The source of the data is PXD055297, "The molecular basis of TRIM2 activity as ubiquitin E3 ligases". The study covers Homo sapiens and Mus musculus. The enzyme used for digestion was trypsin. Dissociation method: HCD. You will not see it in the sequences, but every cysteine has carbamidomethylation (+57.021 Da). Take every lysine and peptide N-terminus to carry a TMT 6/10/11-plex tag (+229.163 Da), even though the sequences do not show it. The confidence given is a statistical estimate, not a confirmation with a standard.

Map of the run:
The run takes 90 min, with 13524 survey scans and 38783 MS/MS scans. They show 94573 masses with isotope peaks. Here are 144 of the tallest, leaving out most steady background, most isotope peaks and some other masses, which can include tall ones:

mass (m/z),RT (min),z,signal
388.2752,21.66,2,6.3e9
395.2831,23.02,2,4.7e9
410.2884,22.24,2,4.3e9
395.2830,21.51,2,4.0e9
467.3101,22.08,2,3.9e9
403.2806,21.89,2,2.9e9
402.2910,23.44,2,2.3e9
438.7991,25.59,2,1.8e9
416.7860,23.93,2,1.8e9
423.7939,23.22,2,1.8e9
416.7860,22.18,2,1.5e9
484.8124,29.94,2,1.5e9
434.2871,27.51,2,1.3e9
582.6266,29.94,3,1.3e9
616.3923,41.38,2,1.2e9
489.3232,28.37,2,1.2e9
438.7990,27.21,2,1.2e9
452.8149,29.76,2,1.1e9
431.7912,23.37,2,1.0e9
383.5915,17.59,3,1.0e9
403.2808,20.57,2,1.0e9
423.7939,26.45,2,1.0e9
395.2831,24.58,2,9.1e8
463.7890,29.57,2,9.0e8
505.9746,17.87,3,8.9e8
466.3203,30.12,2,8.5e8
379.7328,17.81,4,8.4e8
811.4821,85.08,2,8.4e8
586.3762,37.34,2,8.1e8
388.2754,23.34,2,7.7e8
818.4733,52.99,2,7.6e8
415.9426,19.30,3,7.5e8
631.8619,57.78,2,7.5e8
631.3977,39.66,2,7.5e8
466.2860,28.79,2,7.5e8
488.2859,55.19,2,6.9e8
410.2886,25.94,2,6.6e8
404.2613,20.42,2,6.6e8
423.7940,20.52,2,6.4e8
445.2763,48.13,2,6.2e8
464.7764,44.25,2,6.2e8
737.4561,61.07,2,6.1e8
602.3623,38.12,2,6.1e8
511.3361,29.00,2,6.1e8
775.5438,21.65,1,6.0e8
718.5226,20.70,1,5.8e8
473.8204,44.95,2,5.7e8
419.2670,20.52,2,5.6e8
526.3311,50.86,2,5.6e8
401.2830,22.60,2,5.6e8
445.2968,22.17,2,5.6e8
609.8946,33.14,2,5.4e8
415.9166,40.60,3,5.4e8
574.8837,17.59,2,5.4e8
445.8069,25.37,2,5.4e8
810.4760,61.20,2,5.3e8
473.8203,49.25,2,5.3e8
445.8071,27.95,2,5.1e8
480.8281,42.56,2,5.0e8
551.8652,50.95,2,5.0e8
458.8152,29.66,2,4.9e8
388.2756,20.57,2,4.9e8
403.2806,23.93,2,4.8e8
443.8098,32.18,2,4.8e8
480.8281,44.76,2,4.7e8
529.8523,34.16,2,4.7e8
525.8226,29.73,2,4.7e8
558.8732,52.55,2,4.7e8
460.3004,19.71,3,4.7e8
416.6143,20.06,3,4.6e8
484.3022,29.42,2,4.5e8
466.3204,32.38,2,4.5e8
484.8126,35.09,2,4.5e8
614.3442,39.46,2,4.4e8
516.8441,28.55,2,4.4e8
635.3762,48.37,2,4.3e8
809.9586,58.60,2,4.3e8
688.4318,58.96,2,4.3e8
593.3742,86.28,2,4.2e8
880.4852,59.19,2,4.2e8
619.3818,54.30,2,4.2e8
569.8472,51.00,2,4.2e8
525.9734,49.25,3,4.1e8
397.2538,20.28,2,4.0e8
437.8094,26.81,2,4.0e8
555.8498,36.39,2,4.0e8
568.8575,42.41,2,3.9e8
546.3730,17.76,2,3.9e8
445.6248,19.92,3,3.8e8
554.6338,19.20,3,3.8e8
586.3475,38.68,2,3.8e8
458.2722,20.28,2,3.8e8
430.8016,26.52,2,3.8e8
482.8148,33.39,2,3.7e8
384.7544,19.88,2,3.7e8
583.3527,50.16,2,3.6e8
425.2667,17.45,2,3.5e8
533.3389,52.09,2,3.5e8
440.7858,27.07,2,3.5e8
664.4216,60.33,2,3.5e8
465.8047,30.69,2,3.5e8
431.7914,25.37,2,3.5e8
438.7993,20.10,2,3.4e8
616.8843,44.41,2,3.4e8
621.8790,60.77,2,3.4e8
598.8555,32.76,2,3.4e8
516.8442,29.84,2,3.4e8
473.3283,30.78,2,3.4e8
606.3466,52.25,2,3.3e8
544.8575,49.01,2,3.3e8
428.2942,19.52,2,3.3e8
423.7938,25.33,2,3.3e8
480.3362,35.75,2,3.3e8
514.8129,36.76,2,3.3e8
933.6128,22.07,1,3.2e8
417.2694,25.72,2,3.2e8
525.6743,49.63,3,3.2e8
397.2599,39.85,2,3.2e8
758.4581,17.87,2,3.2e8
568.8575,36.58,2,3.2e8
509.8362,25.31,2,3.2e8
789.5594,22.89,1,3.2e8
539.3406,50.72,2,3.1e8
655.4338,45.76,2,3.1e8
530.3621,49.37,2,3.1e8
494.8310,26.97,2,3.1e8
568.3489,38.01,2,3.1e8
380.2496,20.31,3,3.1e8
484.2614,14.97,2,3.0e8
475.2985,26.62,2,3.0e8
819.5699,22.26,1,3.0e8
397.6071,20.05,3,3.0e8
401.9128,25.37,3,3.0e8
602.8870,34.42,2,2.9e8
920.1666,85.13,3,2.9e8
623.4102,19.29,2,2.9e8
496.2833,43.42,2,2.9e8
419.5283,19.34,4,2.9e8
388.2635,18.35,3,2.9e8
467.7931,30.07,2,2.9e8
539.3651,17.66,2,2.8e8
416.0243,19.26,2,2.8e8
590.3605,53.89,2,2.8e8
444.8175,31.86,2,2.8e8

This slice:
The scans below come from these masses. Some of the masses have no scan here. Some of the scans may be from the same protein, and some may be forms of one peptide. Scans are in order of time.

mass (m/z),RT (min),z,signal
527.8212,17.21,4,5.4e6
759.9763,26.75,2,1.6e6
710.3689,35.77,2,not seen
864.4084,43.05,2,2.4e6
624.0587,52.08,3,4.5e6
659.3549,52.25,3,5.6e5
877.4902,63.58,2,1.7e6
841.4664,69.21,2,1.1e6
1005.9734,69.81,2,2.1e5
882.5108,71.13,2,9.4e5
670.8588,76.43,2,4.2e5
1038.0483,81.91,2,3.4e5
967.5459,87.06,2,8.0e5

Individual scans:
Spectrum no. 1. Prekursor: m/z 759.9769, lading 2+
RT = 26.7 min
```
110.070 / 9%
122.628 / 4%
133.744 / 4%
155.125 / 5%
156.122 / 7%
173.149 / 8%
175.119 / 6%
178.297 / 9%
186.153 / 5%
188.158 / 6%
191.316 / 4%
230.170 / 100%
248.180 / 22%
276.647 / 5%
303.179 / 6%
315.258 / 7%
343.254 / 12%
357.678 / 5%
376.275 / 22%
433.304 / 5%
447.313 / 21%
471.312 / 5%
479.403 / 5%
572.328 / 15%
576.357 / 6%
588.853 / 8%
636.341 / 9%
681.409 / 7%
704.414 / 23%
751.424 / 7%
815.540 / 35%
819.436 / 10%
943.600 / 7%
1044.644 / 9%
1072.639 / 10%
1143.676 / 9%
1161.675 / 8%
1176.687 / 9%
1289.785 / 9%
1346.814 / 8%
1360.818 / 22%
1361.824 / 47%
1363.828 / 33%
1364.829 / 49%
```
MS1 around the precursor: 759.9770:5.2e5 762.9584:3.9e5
Fragment assignments: 230.170 (intact tag), 815.540 (b3), 704.414 (y4), 376.275 (y1), 447.313 (y2), 343.254 (b1), 1072.639 (b5), 819.436 (y5), 1143.676 (b6), 1176.687 (y6), 1044.644 (a5), 588.853 (y6^2), 943.600 (b4), 315.258 (a1), 576.357 (y3)
Suggested sequence: LKDQEAK (secure)
Protein: Peptidyl-prolyl cis-trans isomerase FKBP9 (Fkbp9, Q9Z247) (or a close relative)

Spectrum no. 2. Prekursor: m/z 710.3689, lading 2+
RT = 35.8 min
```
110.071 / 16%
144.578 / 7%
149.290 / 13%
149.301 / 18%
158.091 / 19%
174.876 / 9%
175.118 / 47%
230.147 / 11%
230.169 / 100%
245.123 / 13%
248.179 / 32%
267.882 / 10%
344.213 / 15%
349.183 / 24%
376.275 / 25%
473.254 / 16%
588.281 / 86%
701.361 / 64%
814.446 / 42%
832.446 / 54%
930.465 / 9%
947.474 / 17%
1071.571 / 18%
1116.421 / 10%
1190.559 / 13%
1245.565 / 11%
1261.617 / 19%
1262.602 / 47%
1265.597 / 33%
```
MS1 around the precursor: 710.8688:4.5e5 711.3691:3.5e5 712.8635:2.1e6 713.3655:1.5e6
Fragment assignments: 230.169 (intact tag), 588.281 (b3), 701.361 (b4), 832.446 (y7), 175.118 (y1), 814.446 (b5), 349.183 (y3), 158.091 (y1-NH3), 947.474 (y8), 473.254 (b2), 344.213 (b1), 245.123 (y2-NH3), 930.465 (y8-NH3)
Suggested sequence: NEDLLQESSR (secure)
Protein: 28S rRNA (cytosine-C(5))-methyltransferase (Nsun5, Q8K4F6)

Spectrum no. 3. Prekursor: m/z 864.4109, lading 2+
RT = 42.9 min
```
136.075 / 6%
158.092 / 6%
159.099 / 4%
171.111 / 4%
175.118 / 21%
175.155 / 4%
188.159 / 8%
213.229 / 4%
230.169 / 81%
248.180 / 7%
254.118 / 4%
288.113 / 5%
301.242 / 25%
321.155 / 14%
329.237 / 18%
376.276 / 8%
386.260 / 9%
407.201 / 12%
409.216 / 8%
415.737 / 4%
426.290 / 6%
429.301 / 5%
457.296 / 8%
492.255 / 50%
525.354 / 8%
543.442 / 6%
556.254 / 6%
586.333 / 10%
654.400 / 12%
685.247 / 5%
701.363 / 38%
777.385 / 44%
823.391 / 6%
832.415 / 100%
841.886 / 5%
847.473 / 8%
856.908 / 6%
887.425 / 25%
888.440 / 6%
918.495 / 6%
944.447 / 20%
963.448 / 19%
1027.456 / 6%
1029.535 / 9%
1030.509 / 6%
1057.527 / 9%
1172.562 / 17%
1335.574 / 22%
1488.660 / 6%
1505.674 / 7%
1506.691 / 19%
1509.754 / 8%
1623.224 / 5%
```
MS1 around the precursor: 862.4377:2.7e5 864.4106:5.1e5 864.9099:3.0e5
Fragment assignments: 230.169 (intact tag), 492.255 (y4-CH4SO), 777.385 (y7-CH4SO), 701.363 (b5), 301.242 (a1), 887.425 (b7), 1335.574 (y13-CH4SO), 175.118 (y1), 944.447 (b8), 963.448 (y9-CH4SO), 329.237 (b1), 1172.562 (b10), 321.155 (y2-NH3), 586.333 (b4), 1057.527 (b9), 1029.535 (a9), 386.260 (b2), 457.296 (b3), 409.216 (y3), 136.075 (Y immonium), 1027.456 (y9), 158.092 (y1-NH3), 556.254 (y4), 429.301 (a3)
Suggested sequence: VGAEDADGIDM(+15.99)AYR (secure)
Protein: Alanine--tRNA ligase, cytoplasmic (Aars1, Q8BGQ7)

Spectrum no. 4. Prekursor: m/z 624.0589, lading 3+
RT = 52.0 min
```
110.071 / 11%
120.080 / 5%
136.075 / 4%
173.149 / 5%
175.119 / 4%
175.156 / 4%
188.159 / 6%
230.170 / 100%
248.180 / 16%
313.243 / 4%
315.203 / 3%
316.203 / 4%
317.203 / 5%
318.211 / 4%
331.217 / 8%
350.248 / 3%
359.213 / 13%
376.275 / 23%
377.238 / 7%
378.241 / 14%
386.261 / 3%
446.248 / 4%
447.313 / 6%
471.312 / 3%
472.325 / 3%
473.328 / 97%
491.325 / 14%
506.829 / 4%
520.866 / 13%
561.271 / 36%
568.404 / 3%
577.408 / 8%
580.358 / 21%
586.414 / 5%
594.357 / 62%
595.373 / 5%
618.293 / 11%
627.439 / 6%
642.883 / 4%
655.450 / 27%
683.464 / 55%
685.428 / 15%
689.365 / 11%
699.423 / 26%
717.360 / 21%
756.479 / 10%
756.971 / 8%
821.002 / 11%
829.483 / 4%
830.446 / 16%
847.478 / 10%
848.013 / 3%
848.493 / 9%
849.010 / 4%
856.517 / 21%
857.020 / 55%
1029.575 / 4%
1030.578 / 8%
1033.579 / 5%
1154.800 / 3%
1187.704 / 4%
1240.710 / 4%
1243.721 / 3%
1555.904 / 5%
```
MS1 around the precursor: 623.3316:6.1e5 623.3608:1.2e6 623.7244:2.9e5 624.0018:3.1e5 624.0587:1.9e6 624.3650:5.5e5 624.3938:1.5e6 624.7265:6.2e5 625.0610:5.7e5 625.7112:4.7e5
Fragment assignments: 230.170 (intact tag), 473.328 (y2), 594.357 (b7^2), 683.464 (y4), 561.271 (b3), 655.450 (y8^2), 699.423 (b9^2), 376.275 (y1), 717.360 (b5), 830.446 (b6), 359.213 (b1), 520.866 (y5^2), 618.293 (b4), 689.365 (a5), 756.479 (y10^2), 577.408 (y6^2), 331.217 (a1), 627.439 (int GVLK), 586.414 (y3), 642.883 (b8^2), 446.248 (b2), 1187.704 (b7), 568.404 (y3-H2O)
Suggested sequence: ESDGVLKPLPK (secure)
Protein: Alanine--tRNA ligase, cytoplasmic (Aars1, Q8BGQ7)

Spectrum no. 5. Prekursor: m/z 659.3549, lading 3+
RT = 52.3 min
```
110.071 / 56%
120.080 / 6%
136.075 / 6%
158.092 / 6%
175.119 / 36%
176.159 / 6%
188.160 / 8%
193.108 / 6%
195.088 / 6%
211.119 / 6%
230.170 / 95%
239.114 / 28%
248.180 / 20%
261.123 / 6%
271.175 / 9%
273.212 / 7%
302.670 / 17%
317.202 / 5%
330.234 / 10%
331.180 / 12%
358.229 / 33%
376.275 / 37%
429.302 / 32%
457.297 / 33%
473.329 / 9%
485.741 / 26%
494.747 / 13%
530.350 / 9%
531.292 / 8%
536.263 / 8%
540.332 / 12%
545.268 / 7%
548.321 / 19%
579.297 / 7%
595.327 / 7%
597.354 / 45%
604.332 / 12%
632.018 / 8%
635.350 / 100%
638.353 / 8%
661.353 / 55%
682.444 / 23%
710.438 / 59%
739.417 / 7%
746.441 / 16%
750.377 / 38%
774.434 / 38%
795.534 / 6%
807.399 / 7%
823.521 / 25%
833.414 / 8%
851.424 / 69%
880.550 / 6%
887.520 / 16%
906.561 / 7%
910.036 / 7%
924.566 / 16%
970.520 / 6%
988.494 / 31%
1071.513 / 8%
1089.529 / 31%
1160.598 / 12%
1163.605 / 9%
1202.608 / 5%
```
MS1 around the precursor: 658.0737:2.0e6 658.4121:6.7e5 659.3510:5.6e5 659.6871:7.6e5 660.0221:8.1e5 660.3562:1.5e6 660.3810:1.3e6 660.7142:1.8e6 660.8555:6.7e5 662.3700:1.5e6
Fragment assignments: 635.350 (y5), 230.170 (intact tag), 851.424 (y7), 710.438 (b5-CH4SO), 110.071 (H immonium), 661.353 (b4), 597.354 (b4-CH4SO), 774.434 (b5), 750.377 (y6), 175.119 (y1), 457.297 (b2), 358.229 (b1), 429.302 (a2), 1089.529 (y9), 239.114 (int TH), 485.741 (y8-H2O^2), 823.521 (b6-CH4SO), 548.321 (y4), 746.441 (a5), 924.566 (b7-CH4SO), 887.520 (b6), 494.747 (y8^2), 540.332 (b3-CH4SO), 604.332 (b3), 330.234 (a1), 271.175 (y2-NH3), 531.292 (y4-NH3), 833.414 (y7-H2O), 536.263 (y9-H2O^2), 1071.513 (y9-H2O), 545.268 (y9^2), 211.119 (int TH-CO), 136.075 (Y immonium), 158.092 (y1-NH3), 261.123 (int PY), 1202.608 (y10)
Suggested sequence: QVM(+15.99)GLITHTDSPYIR (secure)
Protein: Pre-mRNA-splicing factor 38B (Prpf38b, Q80SY5)

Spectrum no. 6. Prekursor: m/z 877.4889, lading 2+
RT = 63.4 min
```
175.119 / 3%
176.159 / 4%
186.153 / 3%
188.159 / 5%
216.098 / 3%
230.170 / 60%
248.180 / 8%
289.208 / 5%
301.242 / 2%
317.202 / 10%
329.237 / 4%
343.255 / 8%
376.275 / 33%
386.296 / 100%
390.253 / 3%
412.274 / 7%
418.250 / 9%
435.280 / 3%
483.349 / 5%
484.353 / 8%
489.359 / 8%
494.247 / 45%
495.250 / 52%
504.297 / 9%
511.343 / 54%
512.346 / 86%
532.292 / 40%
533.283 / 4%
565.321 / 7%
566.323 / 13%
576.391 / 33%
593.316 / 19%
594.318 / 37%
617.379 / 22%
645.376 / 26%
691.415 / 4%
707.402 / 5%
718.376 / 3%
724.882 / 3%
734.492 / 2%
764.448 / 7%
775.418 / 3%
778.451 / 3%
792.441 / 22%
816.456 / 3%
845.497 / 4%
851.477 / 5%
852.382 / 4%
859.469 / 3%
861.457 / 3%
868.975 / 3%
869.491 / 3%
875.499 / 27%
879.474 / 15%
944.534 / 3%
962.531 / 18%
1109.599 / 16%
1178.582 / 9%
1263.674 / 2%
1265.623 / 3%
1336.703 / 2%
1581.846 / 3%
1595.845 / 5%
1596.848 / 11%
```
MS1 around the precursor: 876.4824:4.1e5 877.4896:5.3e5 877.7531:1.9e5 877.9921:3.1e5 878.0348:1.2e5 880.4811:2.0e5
Fragment assignments: 230.170 (intact tag), 532.292 (b3), 576.391 (y3), 376.275 (y1), 875.499 (y6), 645.376 (b4), 792.441 (b5), 617.379 (a4), 962.531 (y7), 1109.599 (y8), 879.474 (b6), 317.202 (b1), 1178.582 (b9), 418.250 (b2), 504.297 (a3), 489.359 (y2), 764.448 (a5), 289.208 (a1), 851.477 (a6), 691.415 (y4), 861.457 (b6-H2O), 868.975 (p-NH3^2), 944.534 (y7-H2O), 775.418 (b5-NH3), 390.253 (a2), 1265.623 (b10), 778.451 (y5)
Suggested sequence: STNIFSPSDSLK (secure)
Protein: Ataxin-10 (Atxn10, P28658)

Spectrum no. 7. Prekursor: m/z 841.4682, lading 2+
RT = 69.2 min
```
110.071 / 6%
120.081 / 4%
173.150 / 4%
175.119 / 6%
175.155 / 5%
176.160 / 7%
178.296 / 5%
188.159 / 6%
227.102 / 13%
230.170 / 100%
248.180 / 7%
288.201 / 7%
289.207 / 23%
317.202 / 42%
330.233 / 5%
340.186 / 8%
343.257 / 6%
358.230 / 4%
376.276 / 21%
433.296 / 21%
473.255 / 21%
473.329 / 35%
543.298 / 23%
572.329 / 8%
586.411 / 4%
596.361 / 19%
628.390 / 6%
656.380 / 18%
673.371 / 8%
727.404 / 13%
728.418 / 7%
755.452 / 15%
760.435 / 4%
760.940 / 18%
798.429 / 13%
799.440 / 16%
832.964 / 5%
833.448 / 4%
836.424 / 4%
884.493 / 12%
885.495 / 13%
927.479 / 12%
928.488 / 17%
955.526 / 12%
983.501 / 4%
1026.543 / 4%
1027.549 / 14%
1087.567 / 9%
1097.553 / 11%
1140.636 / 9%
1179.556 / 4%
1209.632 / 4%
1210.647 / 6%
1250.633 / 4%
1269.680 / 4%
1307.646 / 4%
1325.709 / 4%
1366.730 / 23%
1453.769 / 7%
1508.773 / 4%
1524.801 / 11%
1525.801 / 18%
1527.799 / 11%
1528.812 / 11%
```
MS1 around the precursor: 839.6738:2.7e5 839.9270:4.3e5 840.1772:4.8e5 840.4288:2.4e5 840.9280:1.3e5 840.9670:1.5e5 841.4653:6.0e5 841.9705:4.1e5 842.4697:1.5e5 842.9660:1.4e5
Fragment assignments: 230.170 (intact tag), 317.202 (b1), 289.207 (a1), 543.298 (b3), 376.276 (y1), 433.296 (y2), 596.361 (y3), 656.380 (b4), 755.452 (b5), 885.495 (b6 iso1), 798.429 (y5), 727.404 (y4), 927.479 (y6), 884.493 (b6), 955.526 (b7), 340.186 (int PEL), 628.390 (a4), 1026.543 (y7)
Suggested sequence: SPELVEAMYGK (secure)
Protein: Ataxin-10 (Atxn10, P28658)

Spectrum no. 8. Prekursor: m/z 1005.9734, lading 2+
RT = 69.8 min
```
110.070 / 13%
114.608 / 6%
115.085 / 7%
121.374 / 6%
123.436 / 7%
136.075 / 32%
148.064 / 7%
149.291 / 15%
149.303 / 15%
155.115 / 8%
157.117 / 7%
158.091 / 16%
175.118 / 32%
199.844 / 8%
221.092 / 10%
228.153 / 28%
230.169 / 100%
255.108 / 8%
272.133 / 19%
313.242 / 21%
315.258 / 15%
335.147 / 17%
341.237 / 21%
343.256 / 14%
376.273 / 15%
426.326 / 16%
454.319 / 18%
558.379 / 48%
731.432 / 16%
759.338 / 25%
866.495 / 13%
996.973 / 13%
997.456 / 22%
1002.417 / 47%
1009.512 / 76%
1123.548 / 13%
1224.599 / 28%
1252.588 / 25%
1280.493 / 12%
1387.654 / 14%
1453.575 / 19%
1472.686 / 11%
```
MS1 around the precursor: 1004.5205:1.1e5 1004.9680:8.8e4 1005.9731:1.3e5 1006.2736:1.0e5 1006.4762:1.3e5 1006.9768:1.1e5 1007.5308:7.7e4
Fragment assignments: 230.169 (intact tag), 1009.512 (b6), 1002.417 (y8), 175.118 (y1), 136.075 (Y immonium), 1224.599 (a8), 1252.588 (b8), 759.338 (y6), 997.456 (p-NH3^2), 272.133 (y2-NH3), 158.091 (y1-NH3), 731.432 (b4), 315.258 (a1), 343.256 (b1), 1123.548 (b7), 996.973 (p-H2O^2), 1280.493 (y10), 1472.686 (b10), 221.092 (int YG)
Suggested sequence: LVAW(+31.99)YDNEYGYSNR (probable)
Protein: Glyceraldehyde-3-phosphate dehydrogenase, testis-specific (Gapdhs, Q64467)

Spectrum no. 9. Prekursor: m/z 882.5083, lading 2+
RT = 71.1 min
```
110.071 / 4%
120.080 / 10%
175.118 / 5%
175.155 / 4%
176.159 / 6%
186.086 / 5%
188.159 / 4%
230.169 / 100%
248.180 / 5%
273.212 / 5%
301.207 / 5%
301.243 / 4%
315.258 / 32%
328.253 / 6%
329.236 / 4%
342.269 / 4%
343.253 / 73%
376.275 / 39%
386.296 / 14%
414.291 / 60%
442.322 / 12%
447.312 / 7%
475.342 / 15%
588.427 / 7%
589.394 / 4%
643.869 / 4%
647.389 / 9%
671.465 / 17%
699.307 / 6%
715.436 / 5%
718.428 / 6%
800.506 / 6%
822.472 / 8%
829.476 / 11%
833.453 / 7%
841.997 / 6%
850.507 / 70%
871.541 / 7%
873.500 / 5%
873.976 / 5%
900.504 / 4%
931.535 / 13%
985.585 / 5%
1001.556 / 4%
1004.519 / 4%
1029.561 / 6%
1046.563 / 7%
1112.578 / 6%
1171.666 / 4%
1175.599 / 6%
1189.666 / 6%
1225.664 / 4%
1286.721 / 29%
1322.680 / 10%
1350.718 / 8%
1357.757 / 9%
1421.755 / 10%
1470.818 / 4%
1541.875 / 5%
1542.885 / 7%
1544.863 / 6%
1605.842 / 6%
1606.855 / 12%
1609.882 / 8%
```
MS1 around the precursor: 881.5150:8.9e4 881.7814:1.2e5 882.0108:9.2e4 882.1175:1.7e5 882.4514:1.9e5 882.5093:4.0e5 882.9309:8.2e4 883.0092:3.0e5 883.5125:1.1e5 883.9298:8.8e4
Fragment assignments: 230.169 (intact tag), 343.253 (b1), 850.507 (p-CH4SO^2), 414.291 (b2), 376.275 (y1), 315.258 (a1), 1286.721 (y10-CH4SO), 671.465 (y4-CH4SO), 475.342 (y2), 386.296 (a2), 829.476 (b6), 1421.755 (y11), 120.080 (F immonium), 1357.757 (y11-CH4SO), 1350.718 (y10), 871.541 (y6-CH4SO), 588.427 (y3), 1029.561 (b8), 718.428 (y4-NH3), 800.506 (y5-CH4SO), 715.436 (b5), 873.500 (p-H2O^2), 985.585 (y7-CH4SO), 900.504 (b7), 1001.556 (a8)
Suggested sequence: LAPGFNAEM(+15.99)IVK (secure)
Protein: Peptidyl-prolyl cis-trans isomerase FKBP9 (Fkbp9, Q9Z247)

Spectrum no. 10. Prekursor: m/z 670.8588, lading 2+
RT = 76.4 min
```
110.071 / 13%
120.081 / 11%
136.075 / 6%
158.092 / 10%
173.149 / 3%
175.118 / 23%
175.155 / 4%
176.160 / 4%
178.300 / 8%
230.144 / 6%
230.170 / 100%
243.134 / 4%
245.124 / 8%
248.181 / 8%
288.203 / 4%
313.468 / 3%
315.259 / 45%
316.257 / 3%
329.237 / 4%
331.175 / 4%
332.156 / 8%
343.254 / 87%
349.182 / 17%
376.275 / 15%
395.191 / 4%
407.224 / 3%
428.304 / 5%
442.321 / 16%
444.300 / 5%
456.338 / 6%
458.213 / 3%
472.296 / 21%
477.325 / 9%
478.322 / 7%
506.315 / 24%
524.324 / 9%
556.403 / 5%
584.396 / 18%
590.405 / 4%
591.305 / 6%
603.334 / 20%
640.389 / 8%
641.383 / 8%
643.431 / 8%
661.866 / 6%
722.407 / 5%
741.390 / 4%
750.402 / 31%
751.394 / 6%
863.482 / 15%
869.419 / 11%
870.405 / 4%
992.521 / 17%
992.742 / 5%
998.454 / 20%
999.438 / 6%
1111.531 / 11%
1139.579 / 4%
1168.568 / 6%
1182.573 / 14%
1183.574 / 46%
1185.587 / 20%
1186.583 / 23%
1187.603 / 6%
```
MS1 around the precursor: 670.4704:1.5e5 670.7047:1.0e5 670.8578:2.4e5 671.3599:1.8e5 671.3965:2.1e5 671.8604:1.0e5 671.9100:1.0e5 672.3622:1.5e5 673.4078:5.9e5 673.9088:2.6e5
Fragment assignments: 230.170 (intact tag), 343.254 (b1), 315.259 (a1), 750.402 (b4), 175.118 (y1), 472.296 (b2), 998.454 (y8), 603.334 (b3), 992.521 (b6), 349.182 (y3), 863.482 (b5), 120.081 (F immonium), 869.419 (y7), 158.092 (y1-NH3), 245.124 (y2-NH3), 332.156 (y3-NH3), 591.305 (y5), 722.407 (a4), 444.300 (a2), 243.134 (int LE), 331.175 (y3-H2O)
Suggested sequence: IEMFLESSR (secure)
Protein: Striatin-interacting protein 1 (Strip1, Q8C079)

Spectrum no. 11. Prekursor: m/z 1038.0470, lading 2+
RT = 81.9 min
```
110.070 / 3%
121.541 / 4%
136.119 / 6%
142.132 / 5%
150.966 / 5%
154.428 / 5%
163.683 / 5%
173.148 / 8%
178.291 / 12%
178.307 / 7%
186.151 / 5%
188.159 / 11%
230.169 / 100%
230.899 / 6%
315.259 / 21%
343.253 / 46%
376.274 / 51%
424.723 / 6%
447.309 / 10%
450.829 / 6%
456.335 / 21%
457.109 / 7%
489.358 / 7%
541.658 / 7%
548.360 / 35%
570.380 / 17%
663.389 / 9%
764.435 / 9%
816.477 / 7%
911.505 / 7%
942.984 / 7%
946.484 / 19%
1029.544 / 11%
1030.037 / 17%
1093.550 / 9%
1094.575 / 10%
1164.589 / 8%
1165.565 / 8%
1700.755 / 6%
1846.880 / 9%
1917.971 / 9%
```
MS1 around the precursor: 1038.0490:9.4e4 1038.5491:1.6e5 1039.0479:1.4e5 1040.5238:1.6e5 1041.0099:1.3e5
Fragment assignments: 230.169 (intact tag), 376.274 (y1), 343.253 (b1), 548.360 (y3), 315.259 (a1), 456.335 (b2), 946.484 (b6), 570.380 (b3), 1030.037 (p-NH3^2 iso1), 1029.544 (p-NH3^2), 447.309 (y2), 663.389 (y4), 764.435 (y5), 1093.550 (b7), 1164.589 (b8), 911.505 (y6)
Suggested sequence: LLNCSEFAFTDTAK (secure)
Protein: Vacuolar protein sorting-associated protein 33B (Vps33b, P59016)

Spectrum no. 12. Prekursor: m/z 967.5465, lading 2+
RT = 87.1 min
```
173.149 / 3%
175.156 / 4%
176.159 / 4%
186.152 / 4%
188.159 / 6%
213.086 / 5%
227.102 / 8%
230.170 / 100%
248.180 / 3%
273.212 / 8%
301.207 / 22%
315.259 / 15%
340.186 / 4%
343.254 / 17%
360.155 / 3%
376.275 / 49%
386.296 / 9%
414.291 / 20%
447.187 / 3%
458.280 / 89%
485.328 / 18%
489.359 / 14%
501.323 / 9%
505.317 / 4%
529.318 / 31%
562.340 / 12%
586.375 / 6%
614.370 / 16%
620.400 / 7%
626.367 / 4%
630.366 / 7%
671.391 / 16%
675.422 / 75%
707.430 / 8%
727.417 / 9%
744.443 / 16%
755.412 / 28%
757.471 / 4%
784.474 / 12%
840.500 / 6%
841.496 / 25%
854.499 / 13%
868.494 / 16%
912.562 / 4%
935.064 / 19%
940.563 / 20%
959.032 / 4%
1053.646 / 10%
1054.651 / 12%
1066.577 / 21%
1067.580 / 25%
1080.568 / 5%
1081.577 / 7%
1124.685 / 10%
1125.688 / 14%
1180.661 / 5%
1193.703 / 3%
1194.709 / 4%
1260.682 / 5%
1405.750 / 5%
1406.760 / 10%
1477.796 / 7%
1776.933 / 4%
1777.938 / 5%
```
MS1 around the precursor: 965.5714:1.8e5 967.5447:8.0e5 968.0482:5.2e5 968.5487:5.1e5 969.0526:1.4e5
Fragment assignments: 230.170 (intact tag), 458.280 (b2), 376.275 (y1), 529.318 (b3), 755.412 (b5), 1067.580 (y7 iso1), 1066.577 (y7), 343.254 (b1), 868.494 (b6), 315.259 (a1), 489.359 (y2), 854.499 (y5), 727.417 (a5), 501.323 (a3), 707.430 (y4), 620.400 (y3), 840.500 (a6), 1405.750 (y10), 1080.568 (b8), 626.367 (b4), 340.186 (int PEL), 959.032 (p-NH3^2), 360.155 (int PDF), 447.187 (int PDFS)
Suggested sequence: LDAPELPDFSMLK (probable)
Protein: Vacuolar protein sorting-associated protein 33B (Vps33b, P59016)

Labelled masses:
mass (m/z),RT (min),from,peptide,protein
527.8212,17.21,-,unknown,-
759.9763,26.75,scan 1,LKDQEAK,Fkbp9 (or a close relative)
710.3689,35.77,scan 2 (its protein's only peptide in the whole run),NEDLLQESSR,Nsun5 (rests on one peptide)
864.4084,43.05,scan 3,VGAEDADGIDM(+15.99)AYR,Aars1
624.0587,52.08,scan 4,ESDGVLKPLPK,Aars1
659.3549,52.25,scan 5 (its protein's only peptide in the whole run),QVM(+15.99)GLITHTDSPYIR,Prpf38b (rests on one peptide)
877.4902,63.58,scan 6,STNIFSPSDSLK,Atxn10
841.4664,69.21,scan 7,SPELVEAMYGK,Atxn10
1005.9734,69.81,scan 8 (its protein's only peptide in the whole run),LVAW(+31.99)YDNEYGYSNR,Gapdhs (rests on one peptide)
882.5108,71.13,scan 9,LAPGFNAEM(+15.99)IVK,Fkbp9
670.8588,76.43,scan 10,IEMFLESSR,Strip1
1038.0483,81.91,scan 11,LLNCSEFAFTDTAK,Vps33b
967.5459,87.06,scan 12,LDAPELPDFSMLK,Vps33b

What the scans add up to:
- Scans 1 and 9: 2 peptides of Peptidyl-prolyl cis-trans isomerase FKBP9 (Fkbp9, Q9Z247). These scans cover residues 528-539 and 560-566 of its 570 residues. 1 of the peptides could also come from a close relative.
- Scans 3 and 4: 2 peptides of Alanine--tRNA ligase, cytoplasmic (Aars1, Q8BGQ7). These scans cover residues 225-235 and 283-296 of its 968 residues.
- Scans 6 and 7: 2 peptides of Ataxin-10 (Atxn10, P28658). These scans cover residues 227-237 and 347-358 of its 475 residues.
- Scans 11 and 12: 2 peptides of Vacuolar protein sorting-associated protein 33B (Vps33b, P59016). These scans cover residues 7-19 and 543-556 of its 617 residues.